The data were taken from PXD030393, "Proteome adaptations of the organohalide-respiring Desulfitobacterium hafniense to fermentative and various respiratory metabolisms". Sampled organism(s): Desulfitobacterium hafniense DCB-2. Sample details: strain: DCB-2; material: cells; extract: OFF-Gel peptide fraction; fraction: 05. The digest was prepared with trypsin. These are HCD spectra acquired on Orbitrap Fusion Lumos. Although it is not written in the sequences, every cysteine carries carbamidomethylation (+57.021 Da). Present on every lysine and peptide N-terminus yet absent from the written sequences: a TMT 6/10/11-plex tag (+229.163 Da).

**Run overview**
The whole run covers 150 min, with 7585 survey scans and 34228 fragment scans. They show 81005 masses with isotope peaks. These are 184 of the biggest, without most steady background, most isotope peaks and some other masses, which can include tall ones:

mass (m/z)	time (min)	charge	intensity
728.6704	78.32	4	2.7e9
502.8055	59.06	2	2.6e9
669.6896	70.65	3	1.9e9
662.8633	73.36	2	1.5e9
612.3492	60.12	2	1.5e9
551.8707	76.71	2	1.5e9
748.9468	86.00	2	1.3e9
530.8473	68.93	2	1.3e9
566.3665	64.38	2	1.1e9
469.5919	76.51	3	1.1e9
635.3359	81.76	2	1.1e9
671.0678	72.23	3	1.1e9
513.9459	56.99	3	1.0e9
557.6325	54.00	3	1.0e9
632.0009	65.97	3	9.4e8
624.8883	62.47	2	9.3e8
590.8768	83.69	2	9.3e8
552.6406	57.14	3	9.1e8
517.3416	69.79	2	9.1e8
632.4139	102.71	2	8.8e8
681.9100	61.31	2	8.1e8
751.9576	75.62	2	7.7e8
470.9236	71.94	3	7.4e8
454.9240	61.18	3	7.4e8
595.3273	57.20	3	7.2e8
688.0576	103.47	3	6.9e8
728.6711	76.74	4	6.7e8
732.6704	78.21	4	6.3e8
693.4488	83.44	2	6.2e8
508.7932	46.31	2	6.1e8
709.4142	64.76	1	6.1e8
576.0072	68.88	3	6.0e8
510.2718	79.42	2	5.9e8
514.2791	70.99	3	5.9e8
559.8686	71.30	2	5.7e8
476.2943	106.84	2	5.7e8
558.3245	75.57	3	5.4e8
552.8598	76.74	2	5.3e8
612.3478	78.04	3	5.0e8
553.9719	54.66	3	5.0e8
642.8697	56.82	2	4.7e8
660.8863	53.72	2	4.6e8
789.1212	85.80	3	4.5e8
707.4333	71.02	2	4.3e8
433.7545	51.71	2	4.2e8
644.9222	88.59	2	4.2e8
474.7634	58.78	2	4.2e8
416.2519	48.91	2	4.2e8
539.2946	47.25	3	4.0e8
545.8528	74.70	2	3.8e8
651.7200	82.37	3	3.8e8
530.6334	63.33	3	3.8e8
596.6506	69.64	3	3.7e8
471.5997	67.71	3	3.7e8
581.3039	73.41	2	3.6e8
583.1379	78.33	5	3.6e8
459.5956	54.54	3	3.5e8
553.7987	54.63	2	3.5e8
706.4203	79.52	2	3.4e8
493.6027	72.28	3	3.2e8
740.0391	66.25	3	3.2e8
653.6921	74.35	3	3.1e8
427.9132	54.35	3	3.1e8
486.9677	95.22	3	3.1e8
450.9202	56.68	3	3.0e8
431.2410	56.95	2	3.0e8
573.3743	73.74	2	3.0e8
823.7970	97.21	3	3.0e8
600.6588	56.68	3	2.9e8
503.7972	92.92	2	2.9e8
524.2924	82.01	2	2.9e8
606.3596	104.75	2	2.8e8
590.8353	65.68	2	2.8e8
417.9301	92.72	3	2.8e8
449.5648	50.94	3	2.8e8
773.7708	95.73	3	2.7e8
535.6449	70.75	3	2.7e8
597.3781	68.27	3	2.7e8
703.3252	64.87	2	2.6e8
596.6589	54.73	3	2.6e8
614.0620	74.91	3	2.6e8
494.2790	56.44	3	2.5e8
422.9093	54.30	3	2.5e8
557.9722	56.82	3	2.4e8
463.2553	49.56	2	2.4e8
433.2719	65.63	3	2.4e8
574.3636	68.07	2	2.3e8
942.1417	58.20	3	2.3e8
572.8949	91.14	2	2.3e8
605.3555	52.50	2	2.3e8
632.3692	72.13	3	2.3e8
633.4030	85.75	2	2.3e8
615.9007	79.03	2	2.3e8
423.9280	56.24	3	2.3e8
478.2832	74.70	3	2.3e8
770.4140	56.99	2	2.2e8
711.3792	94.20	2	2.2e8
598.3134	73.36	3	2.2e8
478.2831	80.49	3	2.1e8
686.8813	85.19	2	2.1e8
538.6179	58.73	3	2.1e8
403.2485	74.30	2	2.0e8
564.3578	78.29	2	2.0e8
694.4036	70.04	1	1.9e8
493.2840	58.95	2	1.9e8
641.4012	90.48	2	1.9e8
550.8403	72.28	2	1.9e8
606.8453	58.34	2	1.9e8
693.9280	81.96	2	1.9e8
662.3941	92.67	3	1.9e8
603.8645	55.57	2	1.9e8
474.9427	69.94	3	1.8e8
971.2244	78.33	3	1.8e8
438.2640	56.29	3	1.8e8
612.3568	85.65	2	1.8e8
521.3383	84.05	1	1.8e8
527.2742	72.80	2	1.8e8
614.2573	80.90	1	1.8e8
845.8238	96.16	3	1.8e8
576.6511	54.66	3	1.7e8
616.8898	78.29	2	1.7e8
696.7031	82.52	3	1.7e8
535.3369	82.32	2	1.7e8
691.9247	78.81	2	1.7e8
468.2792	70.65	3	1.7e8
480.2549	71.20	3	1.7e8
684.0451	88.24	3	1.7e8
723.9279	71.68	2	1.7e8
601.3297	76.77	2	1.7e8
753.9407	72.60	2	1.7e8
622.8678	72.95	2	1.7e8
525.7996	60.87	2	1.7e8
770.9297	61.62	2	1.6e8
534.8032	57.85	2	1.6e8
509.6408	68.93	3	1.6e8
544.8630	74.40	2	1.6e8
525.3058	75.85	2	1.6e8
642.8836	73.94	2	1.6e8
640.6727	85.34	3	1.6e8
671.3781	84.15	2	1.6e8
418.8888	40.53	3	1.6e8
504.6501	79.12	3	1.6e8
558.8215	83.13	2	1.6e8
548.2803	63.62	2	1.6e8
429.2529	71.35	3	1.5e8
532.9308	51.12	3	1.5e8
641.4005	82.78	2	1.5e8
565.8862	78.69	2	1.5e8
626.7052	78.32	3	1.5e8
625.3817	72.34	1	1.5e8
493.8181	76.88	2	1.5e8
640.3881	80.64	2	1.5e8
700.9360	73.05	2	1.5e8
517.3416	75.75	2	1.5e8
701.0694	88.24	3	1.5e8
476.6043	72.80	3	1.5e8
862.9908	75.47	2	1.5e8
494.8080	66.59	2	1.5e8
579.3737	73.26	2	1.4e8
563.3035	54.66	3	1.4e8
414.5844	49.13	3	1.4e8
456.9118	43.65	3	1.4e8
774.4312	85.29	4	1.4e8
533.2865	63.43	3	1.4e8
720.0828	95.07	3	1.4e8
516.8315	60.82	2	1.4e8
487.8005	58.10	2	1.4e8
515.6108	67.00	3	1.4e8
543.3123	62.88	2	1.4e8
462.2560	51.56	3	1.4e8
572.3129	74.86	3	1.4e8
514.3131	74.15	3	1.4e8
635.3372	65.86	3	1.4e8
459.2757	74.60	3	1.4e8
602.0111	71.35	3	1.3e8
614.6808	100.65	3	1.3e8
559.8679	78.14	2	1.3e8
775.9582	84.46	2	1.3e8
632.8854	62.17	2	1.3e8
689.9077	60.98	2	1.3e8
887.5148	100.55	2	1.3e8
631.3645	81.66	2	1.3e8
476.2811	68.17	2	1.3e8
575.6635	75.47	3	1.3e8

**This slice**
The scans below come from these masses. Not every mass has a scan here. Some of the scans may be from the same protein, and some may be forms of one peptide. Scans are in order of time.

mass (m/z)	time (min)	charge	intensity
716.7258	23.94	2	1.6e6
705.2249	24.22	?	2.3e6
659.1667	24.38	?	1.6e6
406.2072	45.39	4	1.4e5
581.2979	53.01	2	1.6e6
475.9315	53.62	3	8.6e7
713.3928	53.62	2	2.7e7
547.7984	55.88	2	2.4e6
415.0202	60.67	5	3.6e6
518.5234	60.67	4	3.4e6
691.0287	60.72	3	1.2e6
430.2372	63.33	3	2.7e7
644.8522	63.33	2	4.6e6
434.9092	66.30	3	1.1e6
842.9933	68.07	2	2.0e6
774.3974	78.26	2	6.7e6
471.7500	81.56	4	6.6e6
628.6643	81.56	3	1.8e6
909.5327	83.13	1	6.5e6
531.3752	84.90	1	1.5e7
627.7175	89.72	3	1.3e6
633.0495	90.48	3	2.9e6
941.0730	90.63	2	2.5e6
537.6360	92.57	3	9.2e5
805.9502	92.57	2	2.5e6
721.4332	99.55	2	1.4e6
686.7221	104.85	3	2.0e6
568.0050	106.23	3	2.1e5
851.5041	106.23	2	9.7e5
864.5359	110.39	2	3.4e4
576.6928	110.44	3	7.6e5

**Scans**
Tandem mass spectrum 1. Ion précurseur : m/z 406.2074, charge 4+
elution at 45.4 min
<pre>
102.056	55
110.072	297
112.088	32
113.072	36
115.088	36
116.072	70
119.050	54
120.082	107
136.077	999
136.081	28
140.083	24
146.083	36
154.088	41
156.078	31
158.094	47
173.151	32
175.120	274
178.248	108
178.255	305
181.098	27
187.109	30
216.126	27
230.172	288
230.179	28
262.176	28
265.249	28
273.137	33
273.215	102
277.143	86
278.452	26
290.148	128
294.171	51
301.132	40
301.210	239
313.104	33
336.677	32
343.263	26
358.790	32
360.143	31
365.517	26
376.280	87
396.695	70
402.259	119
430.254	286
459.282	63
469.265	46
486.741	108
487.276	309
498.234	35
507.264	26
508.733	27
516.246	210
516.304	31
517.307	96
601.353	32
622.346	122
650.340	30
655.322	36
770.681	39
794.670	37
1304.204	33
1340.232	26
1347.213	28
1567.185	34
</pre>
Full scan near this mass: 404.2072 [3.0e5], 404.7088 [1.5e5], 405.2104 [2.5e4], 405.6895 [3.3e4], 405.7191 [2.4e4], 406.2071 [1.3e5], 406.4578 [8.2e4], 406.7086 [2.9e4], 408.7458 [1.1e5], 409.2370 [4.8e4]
Proposed peptide: AEGYYHRPEDR
Match probability: 99%
Other candidates: n/a
Source protein: Peptidase M28 (Dhaf_2986, B8FYT6)
What each peak is: {"102.056": "E immonium", "110.072": "H immonium", "112.088": "R-17 immonium", "136.077": "Y immonium", "158.094": "y1-17", "175.120": "y1", "230.172": "cleaved tag", "273.137": "int(YH-28)", "273.215": "a1", "290.148": "y2", "294.171": "int(HR)", "301.132": "int(YH)", "301.210": "b1", "336.677": "y5^2", "396.695": "y6-17^2", "402.259": "a2", "430.254": "b2", "459.282": "a3", "469.265": "b3-18", "486.741": "y7^2", "487.276": "b3", "498.234": "y4-18", "516.246": "y4", "622.346": "a4", "650.340": "b4", "655.322": "y5-17"}

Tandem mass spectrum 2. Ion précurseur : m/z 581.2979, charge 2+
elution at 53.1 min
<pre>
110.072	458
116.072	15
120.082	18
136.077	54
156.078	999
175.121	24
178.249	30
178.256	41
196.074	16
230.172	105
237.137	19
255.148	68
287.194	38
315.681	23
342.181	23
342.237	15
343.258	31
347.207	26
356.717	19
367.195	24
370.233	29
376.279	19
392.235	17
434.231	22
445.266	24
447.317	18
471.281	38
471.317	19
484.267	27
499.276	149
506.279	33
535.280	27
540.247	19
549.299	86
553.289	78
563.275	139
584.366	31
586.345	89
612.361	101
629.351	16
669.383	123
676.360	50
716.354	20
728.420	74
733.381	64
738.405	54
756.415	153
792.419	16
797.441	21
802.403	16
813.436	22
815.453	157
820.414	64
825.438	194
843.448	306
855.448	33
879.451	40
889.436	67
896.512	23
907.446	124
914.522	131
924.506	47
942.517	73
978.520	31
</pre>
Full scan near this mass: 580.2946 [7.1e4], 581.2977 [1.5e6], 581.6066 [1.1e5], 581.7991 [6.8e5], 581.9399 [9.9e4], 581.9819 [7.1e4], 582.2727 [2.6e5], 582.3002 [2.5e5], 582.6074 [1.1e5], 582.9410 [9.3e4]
Proposed peptide: GM[Oxidation]ELGSSVH
Match probability: 99%
Other candidates: n/a
Source protein: C_GCAxxG_C_C family protein (Dhaf_1199, B8G142)
What each peak is: {"110.072": "H immonium", "156.078": "y1", "230.172": "cleaved tag", "237.137": "y2-18", "255.148": "y2", "287.194": "b1", "342.181": "y3", "370.233": "b2-64", "434.231": "b2", "499.276": "b3-64", "535.280": "a3", "549.299": "parent-64^2", "563.275": "b3", "612.361": "b4-64", "669.383": "b5-64", "676.360": "b4", "733.381": "b5", "756.415": "b6-64", "792.419": "a6", "802.403": "b6-18", "820.414": "b6", "843.448": "b7-64", "879.451": "a7", "889.436": "b7-18", "907.446": "b7", "942.517": "b8-64"}

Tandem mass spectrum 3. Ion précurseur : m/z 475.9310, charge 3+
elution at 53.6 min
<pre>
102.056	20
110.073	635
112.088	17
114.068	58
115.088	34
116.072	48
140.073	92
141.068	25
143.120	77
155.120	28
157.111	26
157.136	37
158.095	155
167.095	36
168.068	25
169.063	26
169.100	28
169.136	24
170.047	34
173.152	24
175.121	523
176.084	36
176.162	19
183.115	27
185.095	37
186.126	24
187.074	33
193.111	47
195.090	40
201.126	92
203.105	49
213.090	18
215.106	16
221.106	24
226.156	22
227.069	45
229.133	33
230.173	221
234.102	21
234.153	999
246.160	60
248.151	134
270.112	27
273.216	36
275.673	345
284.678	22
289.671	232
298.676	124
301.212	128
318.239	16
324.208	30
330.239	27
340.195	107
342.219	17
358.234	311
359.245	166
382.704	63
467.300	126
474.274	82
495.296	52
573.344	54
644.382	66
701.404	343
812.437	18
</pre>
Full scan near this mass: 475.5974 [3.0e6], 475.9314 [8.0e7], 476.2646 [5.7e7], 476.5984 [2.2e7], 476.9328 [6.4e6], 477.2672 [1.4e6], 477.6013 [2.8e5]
Proposed peptide: AGHTEGAVDLAR
Match probability: 99%
Other candidates: n/a
Source protein: Riboflavin biosynthesis protein RibBA (ribBA, B8FXB5)
What each peak is: {"102.056": "E immonium", "110.073": "H immonium", "112.088": "R-17 immonium", "157.111": "y1-18", "158.095": "y1-17", "167.095": "int(GH-28)", "169.063": "int(EG-18)", "175.121": "y1", "187.074": "int(EG)", "195.090": "int(GH)", "215.106": "int(VD)", "229.133": "y2-17", "230.173": "cleaved tag", "246.160": "y2", "248.151": "b3^2", "273.216": "a1", "289.671": "b4-18^2", "298.676": "b4^2", "301.212": "b1", "330.239": "a2", "342.219": "y3-17", "358.234": "b2", "359.245": "y3", "382.704": "b6-18^2", "467.300": "a3", "474.274": "y4", "495.296": "b3", "573.344": "y5", "644.382": "y6", "701.404": "y7", "812.437": "y8-18"}

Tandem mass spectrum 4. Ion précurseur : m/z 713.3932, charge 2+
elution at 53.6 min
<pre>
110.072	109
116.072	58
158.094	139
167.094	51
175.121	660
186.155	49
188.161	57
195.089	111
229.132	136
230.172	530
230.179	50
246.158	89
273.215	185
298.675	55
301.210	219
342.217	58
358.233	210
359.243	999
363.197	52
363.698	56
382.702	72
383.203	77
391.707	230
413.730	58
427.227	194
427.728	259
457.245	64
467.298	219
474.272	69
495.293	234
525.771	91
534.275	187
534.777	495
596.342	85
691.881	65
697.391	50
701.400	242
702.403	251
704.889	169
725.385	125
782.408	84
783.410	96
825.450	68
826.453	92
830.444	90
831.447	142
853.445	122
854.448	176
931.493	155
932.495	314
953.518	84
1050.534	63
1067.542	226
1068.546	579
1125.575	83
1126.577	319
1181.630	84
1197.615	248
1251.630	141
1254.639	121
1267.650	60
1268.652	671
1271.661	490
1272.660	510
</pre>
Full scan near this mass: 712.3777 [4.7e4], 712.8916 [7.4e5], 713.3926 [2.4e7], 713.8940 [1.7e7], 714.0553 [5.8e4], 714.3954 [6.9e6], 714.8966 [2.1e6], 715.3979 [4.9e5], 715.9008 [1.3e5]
The same neutral mass as scan 3, at another charge and at about the same time. The peaks in common include that scan's b1, b2, b3, y1, y2, y3, y4 and y7.
Proposed peptide: AGHTEGAVDLAR
Match probability: 99%
Other candidates: n/a
Source protein: Riboflavin biosynthesis protein RibBA (ribBA, B8FXB5)
What each peak is: {"110.072": "H immonium", "158.094": "y1-17", "167.094": "int(GH-28)", "175.121": "y1", "195.089": "int(GH)", "229.132": "y2-17", "230.172": "cleaved tag", "246.158": "y2", "273.215": "a1", "301.210": "b1", "342.217": "y3-17", "358.233": "b2", "359.243": "y3", "382.702": "b6-18^2", "391.707": "b6^2", "427.227": "b7^2", "457.245": "y4-17", "467.298": "a3", "474.272": "y4", "495.293": "b3", "525.771": "y10-18^2", "534.275": "b9^2", "534.777": "y10^2", "596.342": "b4", "697.391": "a5", "701.400": "y7", "725.385": "b5", "782.408": "b6", "825.450": "a7", "830.444": "y8", "853.445": "b7", "931.493": "y9", "1050.534": "y10-18", "1067.542": "b9", "1068.546": "y10", "1125.575": "y11"}

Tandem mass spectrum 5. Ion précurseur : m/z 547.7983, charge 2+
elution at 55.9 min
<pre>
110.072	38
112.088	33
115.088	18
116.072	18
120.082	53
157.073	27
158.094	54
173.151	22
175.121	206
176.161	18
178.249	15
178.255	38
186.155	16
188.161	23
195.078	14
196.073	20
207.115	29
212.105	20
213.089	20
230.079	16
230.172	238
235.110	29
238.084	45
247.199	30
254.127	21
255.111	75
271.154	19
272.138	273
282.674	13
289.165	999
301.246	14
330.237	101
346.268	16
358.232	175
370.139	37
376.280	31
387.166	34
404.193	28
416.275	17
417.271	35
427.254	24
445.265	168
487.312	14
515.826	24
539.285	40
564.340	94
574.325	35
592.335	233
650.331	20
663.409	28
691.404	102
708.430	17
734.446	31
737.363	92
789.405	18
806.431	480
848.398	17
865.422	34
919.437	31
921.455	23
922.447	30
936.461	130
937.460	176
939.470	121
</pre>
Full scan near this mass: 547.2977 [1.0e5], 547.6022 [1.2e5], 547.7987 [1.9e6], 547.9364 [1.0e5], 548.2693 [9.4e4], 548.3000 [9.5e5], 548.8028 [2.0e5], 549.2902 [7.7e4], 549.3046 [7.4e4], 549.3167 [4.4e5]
Proposed peptide: QSFVDNR
Match probability: 99%
Other candidates: n/a
Source protein: Prokaryotic membrane lipoprotein lipid attachment site profile (Dhaf_0293, B8G0U2)
What each peak is: {"112.088": "R-17 immonium", "120.082": "F immonium", "158.094": "y1-17", "175.121": "y1", "207.115": "int(SF-28)", "230.079": "int(DN)", "230.172": "cleaved tag", "235.110": "int(SF)", "271.154": "y2-18", "272.138": "y2-17", "289.165": "y2", "330.237": "a1", "358.232": "b1", "387.166": "y3-17", "404.193": "y3", "417.271": "a2", "427.254": "b2-18", "445.265": "b2", "539.285": "parent-17^2", "564.340": "a3", "574.325": "b3-18", "592.335": "b3", "650.331": "y5", "663.409": "a4", "691.404": "b4", "737.363": "y6", "789.405": "b5-17", "806.431": "b5"}

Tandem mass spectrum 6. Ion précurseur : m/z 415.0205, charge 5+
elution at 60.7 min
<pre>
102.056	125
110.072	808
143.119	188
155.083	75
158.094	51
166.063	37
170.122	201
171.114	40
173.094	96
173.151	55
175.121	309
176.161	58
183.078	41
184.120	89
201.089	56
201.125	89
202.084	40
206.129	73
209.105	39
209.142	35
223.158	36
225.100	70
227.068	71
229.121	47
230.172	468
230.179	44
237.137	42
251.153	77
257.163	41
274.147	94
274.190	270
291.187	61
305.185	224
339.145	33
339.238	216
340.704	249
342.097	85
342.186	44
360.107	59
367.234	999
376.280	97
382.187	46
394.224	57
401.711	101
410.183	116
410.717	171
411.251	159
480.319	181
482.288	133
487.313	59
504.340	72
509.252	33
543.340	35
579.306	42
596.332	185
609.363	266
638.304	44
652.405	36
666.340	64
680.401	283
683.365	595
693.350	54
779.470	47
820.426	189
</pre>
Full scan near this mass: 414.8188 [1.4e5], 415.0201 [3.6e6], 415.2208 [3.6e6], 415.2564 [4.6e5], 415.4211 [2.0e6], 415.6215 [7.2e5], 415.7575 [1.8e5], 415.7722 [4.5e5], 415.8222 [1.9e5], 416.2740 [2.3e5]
Proposed peptide: HIEAVEDDLHSNAHVR
Match probability: 99%
Other candidates: n/a
Source protein: GntR domain protein (Dhaf_4413, B8FVL6)
What each peak is: {"102.056": "E immonium", "110.072": "H immonium", "143.119": "int(AV-28)", "158.094": "y1-17", "171.114": "int(AV)", "173.094": "int(EA-28)", "175.121": "y1", "183.078": "int(EA-18)", "184.120": "b1^2", "201.089": "int(EA)", "201.125": "int(VE-28)", "202.084": "int(SN)", "206.129": "y3^2", "209.105": "int(AH)", "209.142": "int(HV-28)", "223.158": "int(LH-28)", "225.100": "int(HS)", "229.121": "int(VE)", "230.172": "cleaved tag", "237.137": "int(HV)", "251.153": "int(LH)", "257.163": "y2-17", "274.147": "y7^3", "274.190": "y2", "305.185": "b3^2", "339.145": "int(HSN)", "339.238": "a1", "340.704": "b4^2", "342.097": "int(EDD-18)", "342.186": "y6^2", "360.107": "int(EDD)", "367.234": "b1", "394.224": "y3-17", "401.711": "y7-18^2", "410.183": "int(HSNA)", "410.717": "y7^2", "411.251": "y3", "480.319": "b2", "482.288": "y4", "579.306": "y5-17", "596.332": "y5", "609.363": "b3", "652.405": "a4", "666.340": "y6-17", "680.401": "b4", "683.365": "y6", "779.470": "b5", "820.426": "y7"}

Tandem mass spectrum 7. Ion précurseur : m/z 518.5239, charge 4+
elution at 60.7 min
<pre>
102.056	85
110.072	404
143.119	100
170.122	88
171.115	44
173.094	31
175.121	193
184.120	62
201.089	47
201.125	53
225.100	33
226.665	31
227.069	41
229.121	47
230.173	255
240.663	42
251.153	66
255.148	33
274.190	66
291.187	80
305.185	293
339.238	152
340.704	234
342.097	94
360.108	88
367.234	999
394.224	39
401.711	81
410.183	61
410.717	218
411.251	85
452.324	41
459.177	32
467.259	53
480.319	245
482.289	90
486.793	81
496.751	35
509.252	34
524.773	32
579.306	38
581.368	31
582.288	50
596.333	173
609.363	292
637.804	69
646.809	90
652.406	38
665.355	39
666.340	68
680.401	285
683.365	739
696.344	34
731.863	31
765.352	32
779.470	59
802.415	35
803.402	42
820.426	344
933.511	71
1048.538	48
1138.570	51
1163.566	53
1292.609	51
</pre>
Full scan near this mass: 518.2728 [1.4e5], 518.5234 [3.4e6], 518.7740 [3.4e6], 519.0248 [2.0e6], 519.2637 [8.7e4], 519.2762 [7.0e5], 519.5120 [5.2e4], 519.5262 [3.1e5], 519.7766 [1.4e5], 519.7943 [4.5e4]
The same neutral mass as scan 6, at another charge and at about the same time. The peaks in common include that scan's y1, y2, y3, y4, y5, y6, y7 and y7^2.
Proposed peptide: HIEAVEDDLHSNAHVR
Match probability: 99%
Other candidates: n/a
Source protein: GntR domain protein (Dhaf_4413, B8FVL6)
What each peak is: {"102.056": "E immonium", "110.072": "H immonium", "143.119": "int(AV-28)", "171.115": "int(AV)", "173.094": "int(EA-28)", "175.121": "y1", "184.120": "b1^2", "201.089": "int(EA)", "201.125": "int(VE-28)", "225.100": "int(HS)", "229.121": "int(VE)", "230.173": "cleaved tag", "240.663": "b2^2", "251.153": "int(LH)", "274.190": "y2", "305.185": "b3^2", "339.238": "a1", "340.704": "b4^2", "342.097": "int(EDD-18)", "360.108": "int(EDD)", "367.234": "b1", "394.224": "y3-17", "401.711": "y7-18^2", "410.183": "int(HSNA)", "410.717": "y7^2", "411.251": "y3", "452.324": "a2", "459.177": "int(VEDD)", "467.259": "y8^2", "480.319": "b2", "482.289": "y4", "524.773": "y9^2", "579.306": "y5-17", "581.368": "a3", "582.288": "y10^2", "596.333": "y5", "609.363": "b3", "637.804": "y11-18^2", "646.809": "y11^2", "652.406": "a4", "665.355": "y6-18", "666.340": "y6-17", "680.401": "b4", "683.365": "y6", "696.344": "y12^2", "731.863": "y13^2", "779.470": "b5", "802.415": "y7-18", "803.402": "y7-17", "820.426": "y7", "933.511": "y8", "1048.538": "y9", "1138.570": "b8", "1163.566": "y10", "1292.609": "y11"}

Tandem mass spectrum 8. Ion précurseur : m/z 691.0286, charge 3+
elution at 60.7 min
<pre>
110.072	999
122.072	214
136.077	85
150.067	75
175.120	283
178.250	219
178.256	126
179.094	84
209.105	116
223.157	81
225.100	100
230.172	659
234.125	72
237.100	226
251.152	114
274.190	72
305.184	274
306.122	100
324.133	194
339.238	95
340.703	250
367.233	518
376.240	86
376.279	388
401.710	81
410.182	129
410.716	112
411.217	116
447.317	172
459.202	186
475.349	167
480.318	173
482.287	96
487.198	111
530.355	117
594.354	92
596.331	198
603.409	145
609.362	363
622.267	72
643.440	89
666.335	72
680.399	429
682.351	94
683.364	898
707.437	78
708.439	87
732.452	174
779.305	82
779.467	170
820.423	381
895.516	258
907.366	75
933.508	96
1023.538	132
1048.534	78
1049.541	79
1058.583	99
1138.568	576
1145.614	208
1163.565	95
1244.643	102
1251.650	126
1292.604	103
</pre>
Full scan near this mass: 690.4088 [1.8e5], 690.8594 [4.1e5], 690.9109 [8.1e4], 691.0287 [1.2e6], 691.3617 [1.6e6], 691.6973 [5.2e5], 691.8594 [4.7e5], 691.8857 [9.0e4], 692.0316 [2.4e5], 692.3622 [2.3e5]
Same neutral mass as scan 6, in a different charge state and at about the same time. Shared peaks include that scan's b5, y1, y2, y4, y5, y6, y7 and y7^2.
Proposed peptide: HIEAVEDDLHSNAHVR
Match probability: 99%
Other candidates: n/a
Source protein: GntR domain protein (Dhaf_4413, B8FVL6)
What each peak is: {"110.072": "H immonium", "175.120": "y1", "209.105": "int(AH)", "223.157": "int(LH-28)", "225.100": "int(HS)", "230.172": "cleaved tag", "251.152": "int(LH)", "274.190": "y2", "305.184": "b3^2", "339.238": "a1", "340.703": "b4^2", "367.233": "b1", "401.710": "y7-18^2", "410.182": "int(HSNA)", "410.716": "y7^2", "411.217": "y7^2+i", "480.318": "b2", "482.287": "y4", "596.331": "y5", "609.362": "b3", "666.335": "y6-17", "680.399": "b4", "683.364": "y6", "779.467": "b5", "820.423": "y7", "933.508": "y8", "1023.538": "b7", "1048.534": "y9", "1049.541": "y9+i", "1138.568": "b8", "1163.565": "y10", "1251.650": "b9", "1292.604": "y11"}

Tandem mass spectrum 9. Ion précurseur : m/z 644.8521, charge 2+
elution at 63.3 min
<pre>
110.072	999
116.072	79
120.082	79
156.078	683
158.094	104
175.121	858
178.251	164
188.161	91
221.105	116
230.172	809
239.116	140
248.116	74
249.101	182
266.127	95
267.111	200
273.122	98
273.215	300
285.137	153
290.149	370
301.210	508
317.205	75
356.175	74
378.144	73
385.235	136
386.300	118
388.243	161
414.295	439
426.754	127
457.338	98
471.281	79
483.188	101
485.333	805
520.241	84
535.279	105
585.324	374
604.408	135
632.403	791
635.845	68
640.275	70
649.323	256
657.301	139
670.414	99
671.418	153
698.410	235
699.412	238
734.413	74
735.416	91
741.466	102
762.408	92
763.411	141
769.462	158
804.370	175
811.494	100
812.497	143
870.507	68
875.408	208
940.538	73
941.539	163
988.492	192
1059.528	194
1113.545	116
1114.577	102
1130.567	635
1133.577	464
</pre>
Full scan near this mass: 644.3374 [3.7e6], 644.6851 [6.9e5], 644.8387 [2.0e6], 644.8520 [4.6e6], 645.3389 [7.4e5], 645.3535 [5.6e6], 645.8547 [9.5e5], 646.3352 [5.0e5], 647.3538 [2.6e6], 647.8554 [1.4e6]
Proposed peptide: ALAFHTEDR
Match probability: 99%
Other candidates: n/a
Source protein: short-chain-enoyl-CoA hydratase (Dhaf_2856, B8FXG0)
What each peak is: {"110.072": "H immonium", "120.082": "F immonium", "158.094": "y1-17", "175.121": "y1", "221.105": "int(HT-18)", "230.172": "cleaved tag", "239.116": "int(HT)", "273.122": "y2-17", "273.215": "a1", "285.137": "int(FH)", "290.149": "y2", "301.210": "b1", "356.175": "int(AFH)", "385.235": "b5^2", "386.300": "a2", "414.295": "b2", "426.754": "b6-18^2", "457.338": "a3", "483.188": "int(HTED)", "485.333": "b3", "520.241": "y4", "604.408": "a4", "632.403": "b4", "635.845": "parent-18^2", "640.275": "y5-17", "657.301": "y5", "741.466": "a5", "769.462": "b5", "804.370": "y6", "870.507": "b6", "875.408": "y7", "988.492": "y8", "1114.577": "b8"}

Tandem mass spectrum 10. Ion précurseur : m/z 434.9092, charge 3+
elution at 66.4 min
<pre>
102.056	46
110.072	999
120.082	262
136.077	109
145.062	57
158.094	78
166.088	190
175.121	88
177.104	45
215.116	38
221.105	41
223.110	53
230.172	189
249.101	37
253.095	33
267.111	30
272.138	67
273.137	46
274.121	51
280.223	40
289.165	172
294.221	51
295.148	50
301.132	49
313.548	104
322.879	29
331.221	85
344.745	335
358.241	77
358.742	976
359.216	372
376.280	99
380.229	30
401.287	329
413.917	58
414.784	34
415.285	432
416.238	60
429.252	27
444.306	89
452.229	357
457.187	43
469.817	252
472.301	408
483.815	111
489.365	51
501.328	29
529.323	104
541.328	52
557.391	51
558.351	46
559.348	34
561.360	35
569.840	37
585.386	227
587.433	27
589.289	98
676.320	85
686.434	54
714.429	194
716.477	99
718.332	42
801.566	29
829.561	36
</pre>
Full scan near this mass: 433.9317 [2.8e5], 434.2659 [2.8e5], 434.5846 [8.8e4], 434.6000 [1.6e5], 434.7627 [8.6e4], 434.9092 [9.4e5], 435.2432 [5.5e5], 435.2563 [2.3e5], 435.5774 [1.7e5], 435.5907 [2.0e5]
Proposed peptide: ELLEHYGGR
Match probability: 99%
Other candidates: n/a
Source protein: Manganese containing catalase (Dhaf_1481, B8FP08)
What each peak is: {"102.056": "E immonium", "110.072": "H immonium", "136.077": "Y immonium", "158.094": "y1-17", "175.121": "y1", "215.116": "y2-17", "230.172": "cleaved tag", "249.101": "int(EH-18)", "267.111": "int(EH)", "272.138": "y3-17", "273.137": "int(HY-28)", "289.165": "y3", "295.148": "y5^2", "301.132": "int(HY)", "331.221": "a1", "359.216": "b1", "444.306": "a2", "452.229": "y4", "472.301": "b2", "557.391": "a3", "585.386": "b3", "589.289": "y5", "686.434": "a4", "714.429": "b4", "718.332": "y6"}

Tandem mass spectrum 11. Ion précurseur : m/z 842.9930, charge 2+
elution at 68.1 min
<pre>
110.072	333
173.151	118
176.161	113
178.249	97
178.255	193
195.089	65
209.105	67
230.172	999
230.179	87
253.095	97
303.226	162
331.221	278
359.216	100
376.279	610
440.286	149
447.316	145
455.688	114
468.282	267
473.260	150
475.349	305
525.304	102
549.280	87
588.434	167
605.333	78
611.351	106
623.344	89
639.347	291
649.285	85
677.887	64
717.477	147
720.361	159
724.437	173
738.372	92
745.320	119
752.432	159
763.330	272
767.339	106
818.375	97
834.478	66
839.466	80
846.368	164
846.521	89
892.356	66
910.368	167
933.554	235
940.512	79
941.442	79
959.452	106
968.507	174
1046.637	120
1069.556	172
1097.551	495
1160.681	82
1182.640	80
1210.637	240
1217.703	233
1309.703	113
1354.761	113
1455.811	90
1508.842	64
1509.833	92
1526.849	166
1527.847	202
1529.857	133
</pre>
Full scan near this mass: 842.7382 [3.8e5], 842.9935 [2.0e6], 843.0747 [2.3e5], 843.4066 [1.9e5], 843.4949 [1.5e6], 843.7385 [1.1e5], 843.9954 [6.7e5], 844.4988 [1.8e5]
Proposed peptide: THGNLSEEIVK
Match probability: 99%
Other candidates: n/a
Source protein: GntR domain protein (Dhaf_4413, B8FVL6)
What each peak is: {"110.072": "H immonium", "195.089": "int(HG)", "230.172": "cleaved tag", "303.226": "a1", "331.221": "b1", "376.279": "y1", "440.286": "a2", "468.282": "b2", "475.349": "y2", "525.304": "b3", "549.280": "b8^2", "588.434": "y3", "611.351": "a4", "639.347": "b4", "677.887": "y10^2", "717.477": "y4", "724.437": "a5", "752.432": "b5", "834.478": "parent-17^2", "839.466": "b6", "846.521": "y5", "933.554": "y6", "940.512": "a7", "968.507": "b7", "1046.637": "y7", "1069.556": "a8", "1097.551": "b8", "1160.681": "y8", "1182.640": "a9", "1210.637": "b9", "1217.703": "y9", "1309.703": "b10", "1354.761": "y10"}

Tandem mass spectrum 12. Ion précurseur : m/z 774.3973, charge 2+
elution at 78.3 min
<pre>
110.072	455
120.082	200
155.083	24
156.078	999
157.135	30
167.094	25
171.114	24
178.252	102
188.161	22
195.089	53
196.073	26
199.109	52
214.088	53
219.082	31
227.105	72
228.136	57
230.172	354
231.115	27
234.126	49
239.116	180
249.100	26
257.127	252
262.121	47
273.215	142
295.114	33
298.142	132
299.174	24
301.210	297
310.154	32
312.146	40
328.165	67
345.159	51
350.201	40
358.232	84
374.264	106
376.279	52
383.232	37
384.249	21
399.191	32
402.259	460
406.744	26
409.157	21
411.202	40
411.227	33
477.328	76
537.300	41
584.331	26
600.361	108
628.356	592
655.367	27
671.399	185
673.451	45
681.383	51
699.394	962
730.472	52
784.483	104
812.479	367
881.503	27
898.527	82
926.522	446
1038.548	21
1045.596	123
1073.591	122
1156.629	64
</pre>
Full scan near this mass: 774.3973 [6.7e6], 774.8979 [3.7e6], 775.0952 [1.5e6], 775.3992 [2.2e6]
Proposed peptide: ATPEAINFM[Oxidation]ATH
Match probability: 99%
Other candidates: n/a
Source protein: Riboflavin biosynthesis protein RibBA (ribBA, B8FXB5)
What each peak is: {"110.072": "H immonium", "120.082": "F immonium", "156.078": "y1", "171.114": "int(TP-28)", "199.109": "int(TP)", "219.082": "int(M[Oxidation]A)", "227.105": "int(PE)", "228.136": "int(IN)", "230.172": "cleaved tag", "234.126": "int(NF-28)", "239.116": "y2-18", "257.127": "y2", "262.121": "int(NF)", "273.215": "a1", "295.114": "int(FM[Oxidation])", "298.142": "int(PEA)", "299.174": "int(AIN)", "301.210": "b1", "310.154": "y3-18", "328.165": "y3", "374.264": "a2", "384.249": "b2-18", "399.191": "int(TPEA)", "402.259": "b2", "409.157": "int(NFM[Oxidation])", "411.202": "y4-64", "411.227": "int(PEAI)", "600.361": "a4", "628.356": "b4", "671.399": "a5", "681.383": "b5-18", "699.394": "b5", "784.483": "a6", "812.479": "b6", "898.527": "a7", "926.522": "b7", "1045.596": "a8", "1073.591": "b8", "1156.629": "b9-64"}

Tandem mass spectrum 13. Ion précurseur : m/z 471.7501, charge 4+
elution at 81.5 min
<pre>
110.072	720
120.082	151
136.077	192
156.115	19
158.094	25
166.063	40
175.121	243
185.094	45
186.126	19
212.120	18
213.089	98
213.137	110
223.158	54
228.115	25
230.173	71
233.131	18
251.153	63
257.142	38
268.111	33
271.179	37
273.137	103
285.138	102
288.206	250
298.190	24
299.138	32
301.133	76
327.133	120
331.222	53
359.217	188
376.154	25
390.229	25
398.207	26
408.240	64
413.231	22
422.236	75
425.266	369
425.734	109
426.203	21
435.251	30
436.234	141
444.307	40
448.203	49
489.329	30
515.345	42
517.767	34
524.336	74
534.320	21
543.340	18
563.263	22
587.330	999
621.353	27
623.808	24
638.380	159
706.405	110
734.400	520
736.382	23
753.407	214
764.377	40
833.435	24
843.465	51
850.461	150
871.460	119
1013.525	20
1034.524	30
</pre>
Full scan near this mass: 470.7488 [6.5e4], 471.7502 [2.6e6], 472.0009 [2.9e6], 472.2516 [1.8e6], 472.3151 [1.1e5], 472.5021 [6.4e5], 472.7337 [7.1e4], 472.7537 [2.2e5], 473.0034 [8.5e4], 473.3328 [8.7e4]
Proposed peptide: ELDFHYPDNVHLR
Match probability: 99%
Other candidates: n/a
Source protein: Acetolactate synthase (Dhaf_3617, B8FQU7)
What each peak is: {"110.072": "H immonium", "120.082": "F immonium", "136.077": "Y immonium", "158.094": "y1-17", "175.121": "y1", "185.094": "int(PD-28)", "213.089": "int(PD)", "213.137": "y3^2", "223.158": "int(HL-28)", "230.173": "cleaved tag", "251.153": "int(HL)", "257.142": "int(FH-28)", "271.179": "y2-17", "273.137": "int(HY-28)", "285.138": "int(FH)", "288.206": "y2", "301.133": "int(HY)", "327.133": "int(PDN)", "331.222": "a1", "359.217": "b1", "376.154": "int(YPD)", "408.240": "y3-17", "425.266": "y3", "425.734": "y7^2", "426.203": "int(PDNV)", "436.234": "b5^2", "444.307": "a2", "448.203": "int(FHY)", "517.767": "b6^2", "524.336": "y4", "563.263": "int(PDNVH)", "587.330": "b3", "621.353": "y5-17", "623.808": "b8^2", "638.380": "y5", "706.405": "a4", "734.400": "b4", "736.382": "y6-17", "753.407": "y6", "833.435": "y7-17", "843.465": "a5", "850.461": "y7", "871.460": "b5", "1013.525": "y8", "1034.524": "b6"}

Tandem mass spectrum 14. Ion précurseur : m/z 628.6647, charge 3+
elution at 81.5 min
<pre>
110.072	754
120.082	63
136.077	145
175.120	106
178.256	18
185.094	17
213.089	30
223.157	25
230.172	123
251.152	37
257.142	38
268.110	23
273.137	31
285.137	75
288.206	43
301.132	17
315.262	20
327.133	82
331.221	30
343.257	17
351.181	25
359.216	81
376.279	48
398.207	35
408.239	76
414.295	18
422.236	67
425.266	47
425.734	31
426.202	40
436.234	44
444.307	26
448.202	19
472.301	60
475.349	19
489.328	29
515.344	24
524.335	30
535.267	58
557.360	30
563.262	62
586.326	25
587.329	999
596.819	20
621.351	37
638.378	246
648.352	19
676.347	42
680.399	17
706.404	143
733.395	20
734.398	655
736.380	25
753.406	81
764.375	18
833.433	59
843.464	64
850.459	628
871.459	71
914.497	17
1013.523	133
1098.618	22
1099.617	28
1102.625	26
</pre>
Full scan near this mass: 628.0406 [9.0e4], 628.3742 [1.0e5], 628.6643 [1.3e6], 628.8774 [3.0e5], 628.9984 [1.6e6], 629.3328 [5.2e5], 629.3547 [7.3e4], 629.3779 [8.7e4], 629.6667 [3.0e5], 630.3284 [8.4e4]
Same neutral mass as scan 13, at another charge and at about the same time. The peaks in common include that scan's y2, y3, y4, y5, y6, y7, y7^2 and y8.
Proposed peptide: ELDFHYPDNVHLR
Match probability: 99%
Other candidates: n/a
Source protein: Acetolactate synthase (Dhaf_3617, B8FQU7)
What each peak is: {"110.072": "H immonium", "120.082": "F immonium", "136.077": "Y immonium", "175.120": "y1", "185.094": "int(PD-28)", "213.089": "int(PD)", "223.157": "int(HL-28)", "230.172": "cleaved tag", "251.152": "int(HL)", "257.142": "int(FH-28)", "273.137": "int(HY-28)", "285.137": "int(FH)", "288.206": "y2", "301.132": "int(HY)", "327.133": "int(PDN)", "331.221": "a1", "351.181": "int(NVH)", "359.216": "b1", "408.239": "y3-17", "425.266": "y3", "425.734": "y7^2", "426.202": "int(PDNV)", "436.234": "b5^2", "444.307": "a2", "448.202": "int(FHY)", "472.301": "b2", "524.335": "y4", "563.262": "int(PDNVH)", "587.329": "b3", "621.351": "y5-17", "638.378": "y5", "676.347": "int(PDNVHL)", "706.404": "a4", "734.398": "b4", "736.380": "y6-17", "753.406": "y6", "833.433": "y7-17", "843.464": "a5", "850.459": "y7", "871.459": "b5", "1013.523": "y8"}

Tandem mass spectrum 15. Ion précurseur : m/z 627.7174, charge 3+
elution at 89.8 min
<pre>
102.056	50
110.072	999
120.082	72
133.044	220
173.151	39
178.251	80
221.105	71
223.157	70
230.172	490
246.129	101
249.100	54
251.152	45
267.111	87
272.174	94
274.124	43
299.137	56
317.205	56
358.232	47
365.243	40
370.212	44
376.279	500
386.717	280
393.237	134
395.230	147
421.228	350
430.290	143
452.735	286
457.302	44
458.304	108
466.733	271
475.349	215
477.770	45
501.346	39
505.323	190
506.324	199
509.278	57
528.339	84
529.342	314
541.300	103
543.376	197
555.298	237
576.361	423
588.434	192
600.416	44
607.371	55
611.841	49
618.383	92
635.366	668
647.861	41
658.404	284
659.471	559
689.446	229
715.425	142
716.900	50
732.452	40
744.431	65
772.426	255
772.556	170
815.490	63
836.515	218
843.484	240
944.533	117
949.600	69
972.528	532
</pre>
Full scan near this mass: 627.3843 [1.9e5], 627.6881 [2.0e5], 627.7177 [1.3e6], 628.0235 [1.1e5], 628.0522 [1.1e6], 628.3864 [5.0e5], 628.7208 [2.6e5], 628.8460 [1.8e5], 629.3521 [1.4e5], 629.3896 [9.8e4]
Proposed peptide: SLLDGQEHIALVK
Match probability: 99%
Other candidates: n/a
Source protein: Riboflavin biosynthesis protein RibBA (ribBA, B8FXB5)
What each peak is: {"102.056": "E immonium", "110.072": "H immonium", "223.157": "int(HI-28)", "230.172": "cleaved tag", "249.100": "int(EH-18)", "251.152": "int(HI)", "267.111": "int(EH)", "317.205": "b1", "376.279": "y1", "430.290": "b2", "475.349": "y2", "543.376": "b3", "555.298": "b8^2", "588.434": "y3", "611.841": "b9^2", "658.404": "b4", "659.471": "y4", "715.425": "b5", "744.431": "b12-18^2", "772.556": "y5", "815.490": "a6", "843.484": "b6", "944.533": "a7", "972.528": "b7"}
Looks chimeric with: YIEHCIFLAEK [z=3] - y2 505.323, b2 506.324, y3 576.361, b3 635.366, y4 689.446, b4 772.426, y5 836.515, y6 949.600

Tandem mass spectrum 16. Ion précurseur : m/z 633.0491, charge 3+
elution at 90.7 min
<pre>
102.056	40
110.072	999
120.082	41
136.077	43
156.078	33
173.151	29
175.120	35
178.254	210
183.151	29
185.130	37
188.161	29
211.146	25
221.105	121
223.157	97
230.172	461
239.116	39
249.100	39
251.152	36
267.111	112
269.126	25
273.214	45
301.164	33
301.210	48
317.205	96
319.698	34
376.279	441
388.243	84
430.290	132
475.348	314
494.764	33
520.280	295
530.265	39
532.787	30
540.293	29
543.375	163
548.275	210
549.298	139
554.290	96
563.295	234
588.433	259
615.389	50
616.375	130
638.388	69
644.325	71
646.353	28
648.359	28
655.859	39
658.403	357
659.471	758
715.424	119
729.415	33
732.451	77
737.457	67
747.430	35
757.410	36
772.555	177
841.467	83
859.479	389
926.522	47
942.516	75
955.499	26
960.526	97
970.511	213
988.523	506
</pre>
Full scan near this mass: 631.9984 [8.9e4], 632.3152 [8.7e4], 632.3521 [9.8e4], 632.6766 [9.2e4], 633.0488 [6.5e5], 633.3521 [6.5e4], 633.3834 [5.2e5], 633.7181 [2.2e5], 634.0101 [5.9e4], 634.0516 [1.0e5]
Proposed peptide: not identified

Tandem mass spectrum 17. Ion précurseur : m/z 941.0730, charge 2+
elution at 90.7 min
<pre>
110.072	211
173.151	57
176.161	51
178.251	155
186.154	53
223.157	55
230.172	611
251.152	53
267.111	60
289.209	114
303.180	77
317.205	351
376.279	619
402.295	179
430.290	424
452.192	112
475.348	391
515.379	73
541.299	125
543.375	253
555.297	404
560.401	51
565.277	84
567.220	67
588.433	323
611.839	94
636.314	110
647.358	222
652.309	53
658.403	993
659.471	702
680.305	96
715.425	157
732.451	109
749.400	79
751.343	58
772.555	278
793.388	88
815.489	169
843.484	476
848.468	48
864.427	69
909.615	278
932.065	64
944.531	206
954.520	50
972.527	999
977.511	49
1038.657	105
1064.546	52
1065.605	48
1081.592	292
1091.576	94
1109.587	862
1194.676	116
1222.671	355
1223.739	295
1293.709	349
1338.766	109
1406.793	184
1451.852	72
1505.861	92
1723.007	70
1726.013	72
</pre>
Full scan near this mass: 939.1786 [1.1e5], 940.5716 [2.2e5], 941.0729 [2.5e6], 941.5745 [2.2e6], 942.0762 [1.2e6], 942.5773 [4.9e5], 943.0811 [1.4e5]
Same neutral mass as scan 15, in a different charge state. The peaks in common include scan 15's b7, b8^2, b9^2, y1, y2, y3, y4 and y5.
Proposed peptide: SLLDGQEHIALVK
Match probability: 99%
Other candidates: n/a
Source protein: Riboflavin biosynthesis protein RibBA (ribBA, B8FXB5)
What each peak is: {"110.072": "H immonium", "223.157": "int(HI-28)", "230.172": "cleaved tag", "251.152": "int(HI)", "267.111": "int(EH)", "289.209": "a1", "317.205": "b1", "376.279": "y1", "402.295": "a2", "430.290": "b2", "452.192": "int(GQEH)", "475.348": "y2", "515.379": "a3", "543.375": "b3", "555.297": "b8^2", "588.433": "y3", "611.839": "b9^2", "647.358": "b10^2", "658.403": "b4", "659.471": "y4", "715.425": "b5", "772.555": "y5", "815.489": "a6", "843.484": "b6", "909.615": "y6", "932.065": "parent-18^2", "944.531": "a7", "954.520": "b7-18", "972.527": "b7", "1038.657": "y7", "1081.592": "a8", "1091.576": "b8-18", "1109.587": "b8", "1194.676": "a9", "1222.671": "b9", "1223.739": "y9", "1293.709": "b10", "1338.766": "y10", "1406.793": "b11", "1451.852": "y11", "1505.861": "b12"}

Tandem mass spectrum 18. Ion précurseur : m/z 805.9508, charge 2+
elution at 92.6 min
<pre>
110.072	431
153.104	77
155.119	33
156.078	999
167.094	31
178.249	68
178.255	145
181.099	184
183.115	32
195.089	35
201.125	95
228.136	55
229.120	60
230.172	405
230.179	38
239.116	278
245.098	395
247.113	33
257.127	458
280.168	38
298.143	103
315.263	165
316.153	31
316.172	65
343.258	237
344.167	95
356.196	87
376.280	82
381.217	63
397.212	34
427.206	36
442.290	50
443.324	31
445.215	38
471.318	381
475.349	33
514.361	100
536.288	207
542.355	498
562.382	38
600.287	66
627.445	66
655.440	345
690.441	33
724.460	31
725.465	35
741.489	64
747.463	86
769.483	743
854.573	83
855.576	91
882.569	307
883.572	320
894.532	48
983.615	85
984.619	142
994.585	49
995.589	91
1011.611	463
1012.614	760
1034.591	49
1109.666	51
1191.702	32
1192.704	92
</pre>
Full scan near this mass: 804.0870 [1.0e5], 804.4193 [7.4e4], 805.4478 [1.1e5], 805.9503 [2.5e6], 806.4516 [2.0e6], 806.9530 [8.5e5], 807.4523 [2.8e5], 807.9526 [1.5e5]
Proposed peptide: IQALNLEPM[Oxidation]VTH
Match probability: 90%
Other candidates: IQALNLEP[Oxidation]MVTH - 5%
The fragments leave the site open.
Source protein: Riboflavin biosynthesis protein RibBA (ribBA, B8FXB5)
What each peak is, taking the likeliest candidate: {"110.072": "H immonium", "156.078": "y1", "183.115": "int(VT-18)", "201.125": "int(VT)", "228.136": "int(LN)", "230.172": "cleaved tag", "239.116": "y2-18", "245.098": "int(PM[Oxidation])", "247.113": "int(M[Oxidation]V)", "257.127": "y2", "315.263": "a1", "343.258": "b1", "344.167": "int(PM[Oxidation]V)", "356.196": "y3", "443.324": "a2", "445.215": "int(PM[Oxidation]VT)", "471.318": "b2", "514.361": "a3", "536.288": "y5-64", "542.355": "b3", "600.287": "y5", "627.445": "a4", "655.440": "b4", "741.489": "a5", "769.483": "b5", "854.573": "a6", "855.576": "a6+i", "882.569": "b6", "883.572": "b6+i", "983.615": "a7", "994.585": "b7-17", "1011.611": "b7", "1191.702": "b9-64"}

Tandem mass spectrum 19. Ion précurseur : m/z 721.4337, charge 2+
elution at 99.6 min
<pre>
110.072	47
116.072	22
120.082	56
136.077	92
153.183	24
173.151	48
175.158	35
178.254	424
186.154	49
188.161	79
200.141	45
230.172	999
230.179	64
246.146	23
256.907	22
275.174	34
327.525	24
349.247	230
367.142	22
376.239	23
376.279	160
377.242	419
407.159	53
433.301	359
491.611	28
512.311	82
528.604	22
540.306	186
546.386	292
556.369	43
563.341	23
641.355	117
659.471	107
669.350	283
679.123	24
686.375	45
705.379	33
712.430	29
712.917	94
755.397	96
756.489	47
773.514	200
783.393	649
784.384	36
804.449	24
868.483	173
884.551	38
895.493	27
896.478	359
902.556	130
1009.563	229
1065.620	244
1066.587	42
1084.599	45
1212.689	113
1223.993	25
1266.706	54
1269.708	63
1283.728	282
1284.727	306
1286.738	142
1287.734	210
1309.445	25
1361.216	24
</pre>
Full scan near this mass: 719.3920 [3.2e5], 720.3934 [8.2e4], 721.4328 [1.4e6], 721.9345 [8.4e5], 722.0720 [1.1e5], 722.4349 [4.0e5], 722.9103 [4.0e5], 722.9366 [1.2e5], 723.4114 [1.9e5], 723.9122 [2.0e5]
Proposed peptide: FYENILGK
Match probability: 99%
Other candidates: n/a
Source protein: Metal-dependent carboxypeptidase (Dhaf_2889, B8FXJ3)
What each peak is: {"120.082": "F immonium", "136.077": "Y immonium", "230.172": "cleaved tag", "349.247": "a1", "376.279": "y1", "377.242": "b1", "407.159": "int(YEN)", "433.301": "y2", "512.311": "a2", "540.306": "b2", "546.386": "y3", "641.355": "a3", "659.471": "y4", "669.350": "b3", "712.430": "parent-18^2", "712.917": "parent-17^2", "755.397": "a4", "756.489": "y5-17", "773.514": "y5", "783.393": "b4", "868.483": "a5", "884.551": "y6-18", "896.478": "b5", "902.556": "y6", "1009.563": "b6", "1065.620": "y7", "1066.587": "b7"}

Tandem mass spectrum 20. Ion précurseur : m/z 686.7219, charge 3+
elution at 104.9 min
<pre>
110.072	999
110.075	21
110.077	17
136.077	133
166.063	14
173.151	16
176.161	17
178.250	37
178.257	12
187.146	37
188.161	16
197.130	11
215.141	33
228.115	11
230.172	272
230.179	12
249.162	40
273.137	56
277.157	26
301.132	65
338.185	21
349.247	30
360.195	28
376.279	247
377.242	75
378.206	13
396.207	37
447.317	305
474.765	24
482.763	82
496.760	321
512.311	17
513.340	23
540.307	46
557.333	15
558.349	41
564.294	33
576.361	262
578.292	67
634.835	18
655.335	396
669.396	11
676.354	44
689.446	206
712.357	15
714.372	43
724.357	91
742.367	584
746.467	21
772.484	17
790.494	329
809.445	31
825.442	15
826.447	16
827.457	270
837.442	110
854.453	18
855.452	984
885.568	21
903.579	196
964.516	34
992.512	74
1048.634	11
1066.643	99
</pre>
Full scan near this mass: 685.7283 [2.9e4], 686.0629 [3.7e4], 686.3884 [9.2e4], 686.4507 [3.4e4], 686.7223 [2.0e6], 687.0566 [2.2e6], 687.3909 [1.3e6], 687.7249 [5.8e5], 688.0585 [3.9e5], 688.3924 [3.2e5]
Proposed peptide: FYDSLHYLTLEAK
Match probability: 99%
Other candidates: n/a
Source protein: Uncharacterized protein (Dhaf_0649, B8FVS8)
What each peak is: {"110.072": "H immonium", "136.077": "Y immonium", "187.146": "int(LT-28)", "197.130": "int(LT-18)", "215.141": "int(LT)", "230.172": "cleaved tag", "249.162": "int(YL-28)", "273.137": "int(HY-28)", "277.157": "int(YL)", "301.132": "int(HY)", "338.185": "int(SLH)", "349.247": "a1", "360.195": "int(YLT-18)", "376.279": "y1", "377.242": "b1", "378.206": "int(YLT)", "447.317": "y2", "496.760": "b6^2", "512.311": "a2", "540.307": "b2", "558.349": "y3-18", "576.361": "y3", "578.292": "b7^2", "634.835": "b8^2", "655.335": "b3", "676.354": "b9-18^2", "689.446": "y4", "714.372": "a4", "724.357": "b4-18", "742.367": "b4", "772.484": "y5-18", "790.494": "y5", "827.457": "a5", "837.442": "b5-18", "855.452": "b5", "885.568": "y6-18", "903.579": "y6", "964.516": "a6", "992.512": "b6", "1048.634": "y7-18", "1066.643": "y7"}

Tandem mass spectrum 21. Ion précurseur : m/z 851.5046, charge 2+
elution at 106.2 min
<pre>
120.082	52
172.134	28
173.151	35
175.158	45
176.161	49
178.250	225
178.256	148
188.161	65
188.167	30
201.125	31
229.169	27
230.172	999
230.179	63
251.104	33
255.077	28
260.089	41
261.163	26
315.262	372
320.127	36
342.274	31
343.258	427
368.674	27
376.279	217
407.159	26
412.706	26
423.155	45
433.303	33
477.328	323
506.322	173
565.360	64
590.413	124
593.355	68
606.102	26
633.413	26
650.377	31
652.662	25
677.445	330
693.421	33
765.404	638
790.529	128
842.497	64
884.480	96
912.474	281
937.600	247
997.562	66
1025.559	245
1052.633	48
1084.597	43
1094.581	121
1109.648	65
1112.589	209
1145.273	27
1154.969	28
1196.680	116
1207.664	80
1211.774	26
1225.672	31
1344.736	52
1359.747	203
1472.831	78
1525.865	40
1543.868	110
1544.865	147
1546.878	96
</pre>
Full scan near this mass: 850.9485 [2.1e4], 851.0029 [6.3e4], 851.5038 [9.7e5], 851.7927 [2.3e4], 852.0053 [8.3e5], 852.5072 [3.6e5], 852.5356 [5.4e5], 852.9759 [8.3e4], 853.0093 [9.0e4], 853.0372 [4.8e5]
Proposed peptide: IYSGDFLSITK
Match probability: 99%
Other candidates: n/a
Source protein: Metal-dependent carboxypeptidase (Dhaf_2889, B8FXJ3)
What each peak is: {"120.082": "F immonium", "201.125": "int(LS)", "230.172": "cleaved tag", "251.104": "int(YS)", "260.089": "int(SGD)", "261.163": "int(FL)", "315.262": "a1", "320.127": "int(GDF)", "343.258": "b1", "376.279": "y1", "407.159": "int(SGDF)", "423.155": "int(YSGD)", "477.328": "y2", "506.322": "b2", "565.360": "a3", "590.413": "y3", "593.355": "b3", "650.377": "b4", "677.445": "y4", "765.404": "b5", "790.529": "y5", "842.497": "parent-18^2", "884.480": "a6", "912.474": "b6", "937.600": "y6", "997.562": "a7", "1025.559": "b7", "1052.633": "y7", "1084.597": "a8", "1094.581": "b8-18", "1109.648": "y8", "1112.589": "b8", "1196.680": "y9", "1207.664": "b9-18", "1225.672": "b9", "1359.747": "y10"}

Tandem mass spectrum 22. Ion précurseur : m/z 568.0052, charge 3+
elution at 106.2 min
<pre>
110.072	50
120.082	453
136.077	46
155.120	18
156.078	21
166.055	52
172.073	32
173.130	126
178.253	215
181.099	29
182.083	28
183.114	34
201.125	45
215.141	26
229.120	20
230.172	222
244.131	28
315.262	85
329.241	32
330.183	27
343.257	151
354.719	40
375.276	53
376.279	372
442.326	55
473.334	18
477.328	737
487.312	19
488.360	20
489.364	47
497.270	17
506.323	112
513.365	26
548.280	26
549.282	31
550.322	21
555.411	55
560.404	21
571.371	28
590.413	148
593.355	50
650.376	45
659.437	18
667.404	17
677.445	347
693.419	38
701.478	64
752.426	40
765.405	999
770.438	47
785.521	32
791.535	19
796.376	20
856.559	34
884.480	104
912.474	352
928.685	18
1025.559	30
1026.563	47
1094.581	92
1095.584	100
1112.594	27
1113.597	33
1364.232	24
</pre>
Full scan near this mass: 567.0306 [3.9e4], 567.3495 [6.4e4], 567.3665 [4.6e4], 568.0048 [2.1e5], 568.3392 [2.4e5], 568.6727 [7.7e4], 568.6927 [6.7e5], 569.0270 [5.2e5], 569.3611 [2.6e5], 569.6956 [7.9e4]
The same neutral mass as scan 21, at another charge and at about the same time. Shared peaks include scan 21's b5, b6, b7, b8, y1, y2, y3 and y4.
Proposed peptide: IYSGDFLSITK
Match probability: 99%
Other candidates: n/a
Source protein: Metal-dependent carboxypeptidase (Dhaf_2889, B8FXJ3)
What each peak is: {"120.082": "F immonium", "136.077": "Y immonium", "173.130": "int(LS-28)", "183.114": "int(LS-18)", "201.125": "int(LS)", "215.141": "int(IT)", "230.172": "cleaved tag", "315.262": "a1", "343.257": "b1", "376.279": "y1", "477.328": "y2", "506.323": "b2", "590.413": "y3", "593.355": "b3", "650.376": "b4", "659.437": "y4-18", "677.445": "y4", "765.405": "b5", "884.480": "a6", "912.474": "b6", "1025.559": "b7", "1094.581": "b8-18", "1095.584": "b8-18+i", "1112.594": "b8", "1113.597": "b8+i"}

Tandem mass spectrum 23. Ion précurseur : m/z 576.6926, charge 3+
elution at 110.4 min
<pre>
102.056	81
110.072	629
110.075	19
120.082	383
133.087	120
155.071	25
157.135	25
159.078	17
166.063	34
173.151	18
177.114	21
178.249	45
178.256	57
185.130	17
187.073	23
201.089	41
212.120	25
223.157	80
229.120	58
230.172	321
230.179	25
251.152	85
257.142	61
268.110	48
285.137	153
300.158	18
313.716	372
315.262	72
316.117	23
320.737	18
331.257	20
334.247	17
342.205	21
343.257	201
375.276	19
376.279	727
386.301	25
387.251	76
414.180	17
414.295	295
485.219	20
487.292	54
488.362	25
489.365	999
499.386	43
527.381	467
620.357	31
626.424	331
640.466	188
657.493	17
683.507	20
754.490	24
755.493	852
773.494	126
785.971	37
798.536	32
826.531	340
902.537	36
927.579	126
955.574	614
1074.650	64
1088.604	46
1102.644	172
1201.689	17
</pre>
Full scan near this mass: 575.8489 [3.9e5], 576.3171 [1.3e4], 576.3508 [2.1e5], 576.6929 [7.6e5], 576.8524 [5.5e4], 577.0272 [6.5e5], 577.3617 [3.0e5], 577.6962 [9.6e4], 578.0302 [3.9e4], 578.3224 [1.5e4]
Proposed peptide: LALLDAEFHLK
Match probability: 99%
Other candidates: n/a
Source protein: GntR domain protein (Dhaf_4413, B8FVL6)
What each peak is: {"102.056": "E immonium", "110.072": "H immonium", "120.082": "F immonium", "157.135": "int(AL-28)", "159.078": "int(DA-28)", "185.130": "int(AL)", "187.073": "int(DA)", "201.089": "int(AE)", "223.157": "int(HL-28)", "229.120": "int(LD)", "230.172": "cleaved tag", "251.152": "int(HL)", "257.142": "int(FH-28)", "285.137": "int(FH)", "300.158": "int(LDA)", "313.716": "y3^2", "315.262": "a1", "316.117": "int(DAE)", "342.205": "int(LLD)", "343.257": "b1", "376.279": "y1", "386.301": "a2", "387.251": "y4^2", "414.180": "int(EFH)", "414.295": "b2", "485.219": "int(AEFH)", "487.292": "y6^2", "489.365": "y2", "499.386": "a3", "527.381": "b3", "620.357": "b9^2", "626.424": "y3", "640.466": "b4", "755.493": "b5", "773.494": "y4", "798.536": "a6", "826.531": "b6", "902.537": "y5", "927.579": "a7", "955.574": "b7", "1074.650": "a8", "1088.604": "y7", "1102.644": "b8", "1201.689": "y8"}

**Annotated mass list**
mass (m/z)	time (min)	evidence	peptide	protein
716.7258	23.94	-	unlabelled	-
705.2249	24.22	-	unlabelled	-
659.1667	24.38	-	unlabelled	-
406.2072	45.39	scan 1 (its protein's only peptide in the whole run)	AEGYYHRPEDR	Peptidase M28 (B8FYT6) (rests on one peptide)
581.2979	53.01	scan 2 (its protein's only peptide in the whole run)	GM[Oxidation]ELGSSVH	C_GCAxxG_C_C family protein (B8G142) (rests on one peptide)
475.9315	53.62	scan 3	AGHTEGAVDLAR	ribBA
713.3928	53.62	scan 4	AGHTEGAVDLAR	ribBA
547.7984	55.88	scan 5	QSFVDNR	Prokaryotic membrane lipoprotein lipid attachment site profile (B8G0U2)
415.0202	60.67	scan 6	HIEAVEDDLHSNAHVR	GntR domain protein (B8FVL6)
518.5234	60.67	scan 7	HIEAVEDDLHSNAHVR	GntR domain protein (B8FVL6)
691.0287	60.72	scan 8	HIEAVEDDLHSNAHVR	GntR domain protein (B8FVL6)
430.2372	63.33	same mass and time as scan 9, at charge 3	ALAFHTEDR	short-chain-enoyl-CoA hydratase (B8FXG0)
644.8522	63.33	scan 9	ALAFHTEDR	short-chain-enoyl-CoA hydratase (B8FXG0)
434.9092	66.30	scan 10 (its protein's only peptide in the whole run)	ELLEHYGGR	Manganese containing catalase (B8FP08) (rests on one peptide)
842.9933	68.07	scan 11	THGNLSEEIVK	GntR domain protein (B8FVL6)
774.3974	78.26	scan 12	ATPEAINFM[Oxidation]ATH	ribBA
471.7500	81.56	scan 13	ELDFHYPDNVHLR	Acetolactate synthase (B8FQU7)
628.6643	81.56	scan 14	ELDFHYPDNVHLR	Acetolactate synthase (B8FQU7)
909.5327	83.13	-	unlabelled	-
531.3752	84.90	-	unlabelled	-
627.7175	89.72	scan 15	SLLDGQEHIALVK	ribBA
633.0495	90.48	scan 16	unlabelled	-
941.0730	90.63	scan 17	SLLDGQEHIALVK	ribBA
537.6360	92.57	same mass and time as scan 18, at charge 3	IQALNLEPM[Oxidation]VTH (site uncertain)	ribBA
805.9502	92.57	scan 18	IQALNLEPM[Oxidation]VTH (site uncertain)	ribBA
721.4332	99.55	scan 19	FYENILGK	Metal-dependent carboxypeptidase (B8FXJ3)
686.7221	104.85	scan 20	FYDSLHYLTLEAK	Uncharacterized protein (B8FVS8)
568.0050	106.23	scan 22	IYSGDFLSITK	Metal-dependent carboxypeptidase (B8FXJ3)
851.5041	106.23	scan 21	IYSGDFLSITK	Metal-dependent carboxypeptidase (B8FXJ3)
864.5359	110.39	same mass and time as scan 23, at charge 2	LALLDAEFHLK	GntR domain protein (B8FVL6)
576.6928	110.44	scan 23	LALLDAEFHLK	GntR domain protein (B8FVL6)

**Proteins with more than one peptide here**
- Scans 3, 4, 12, 15, 17 and 18: 4 peptides of Riboflavin biosynthesis protein RibBA (ribBA, B8FXB5). These scans cover residues 42-53, 67-78, 142-153 and 229-241 of its 402 residues.
- Scans 6, 7, 8, 11 and 23: 3 peptides of GntR domain protein (Dhaf_4413, B8FVL6). These scans cover residues 7-17, 146-156 and 220-235 of its 241 residues.
- Scans 19, 21 and 22: 2 peptides of Metal-dependent carboxypeptidase (Dhaf_2889, B8FXJ3). These scans cover residues 302-309 and 446-456 of its 502 residues.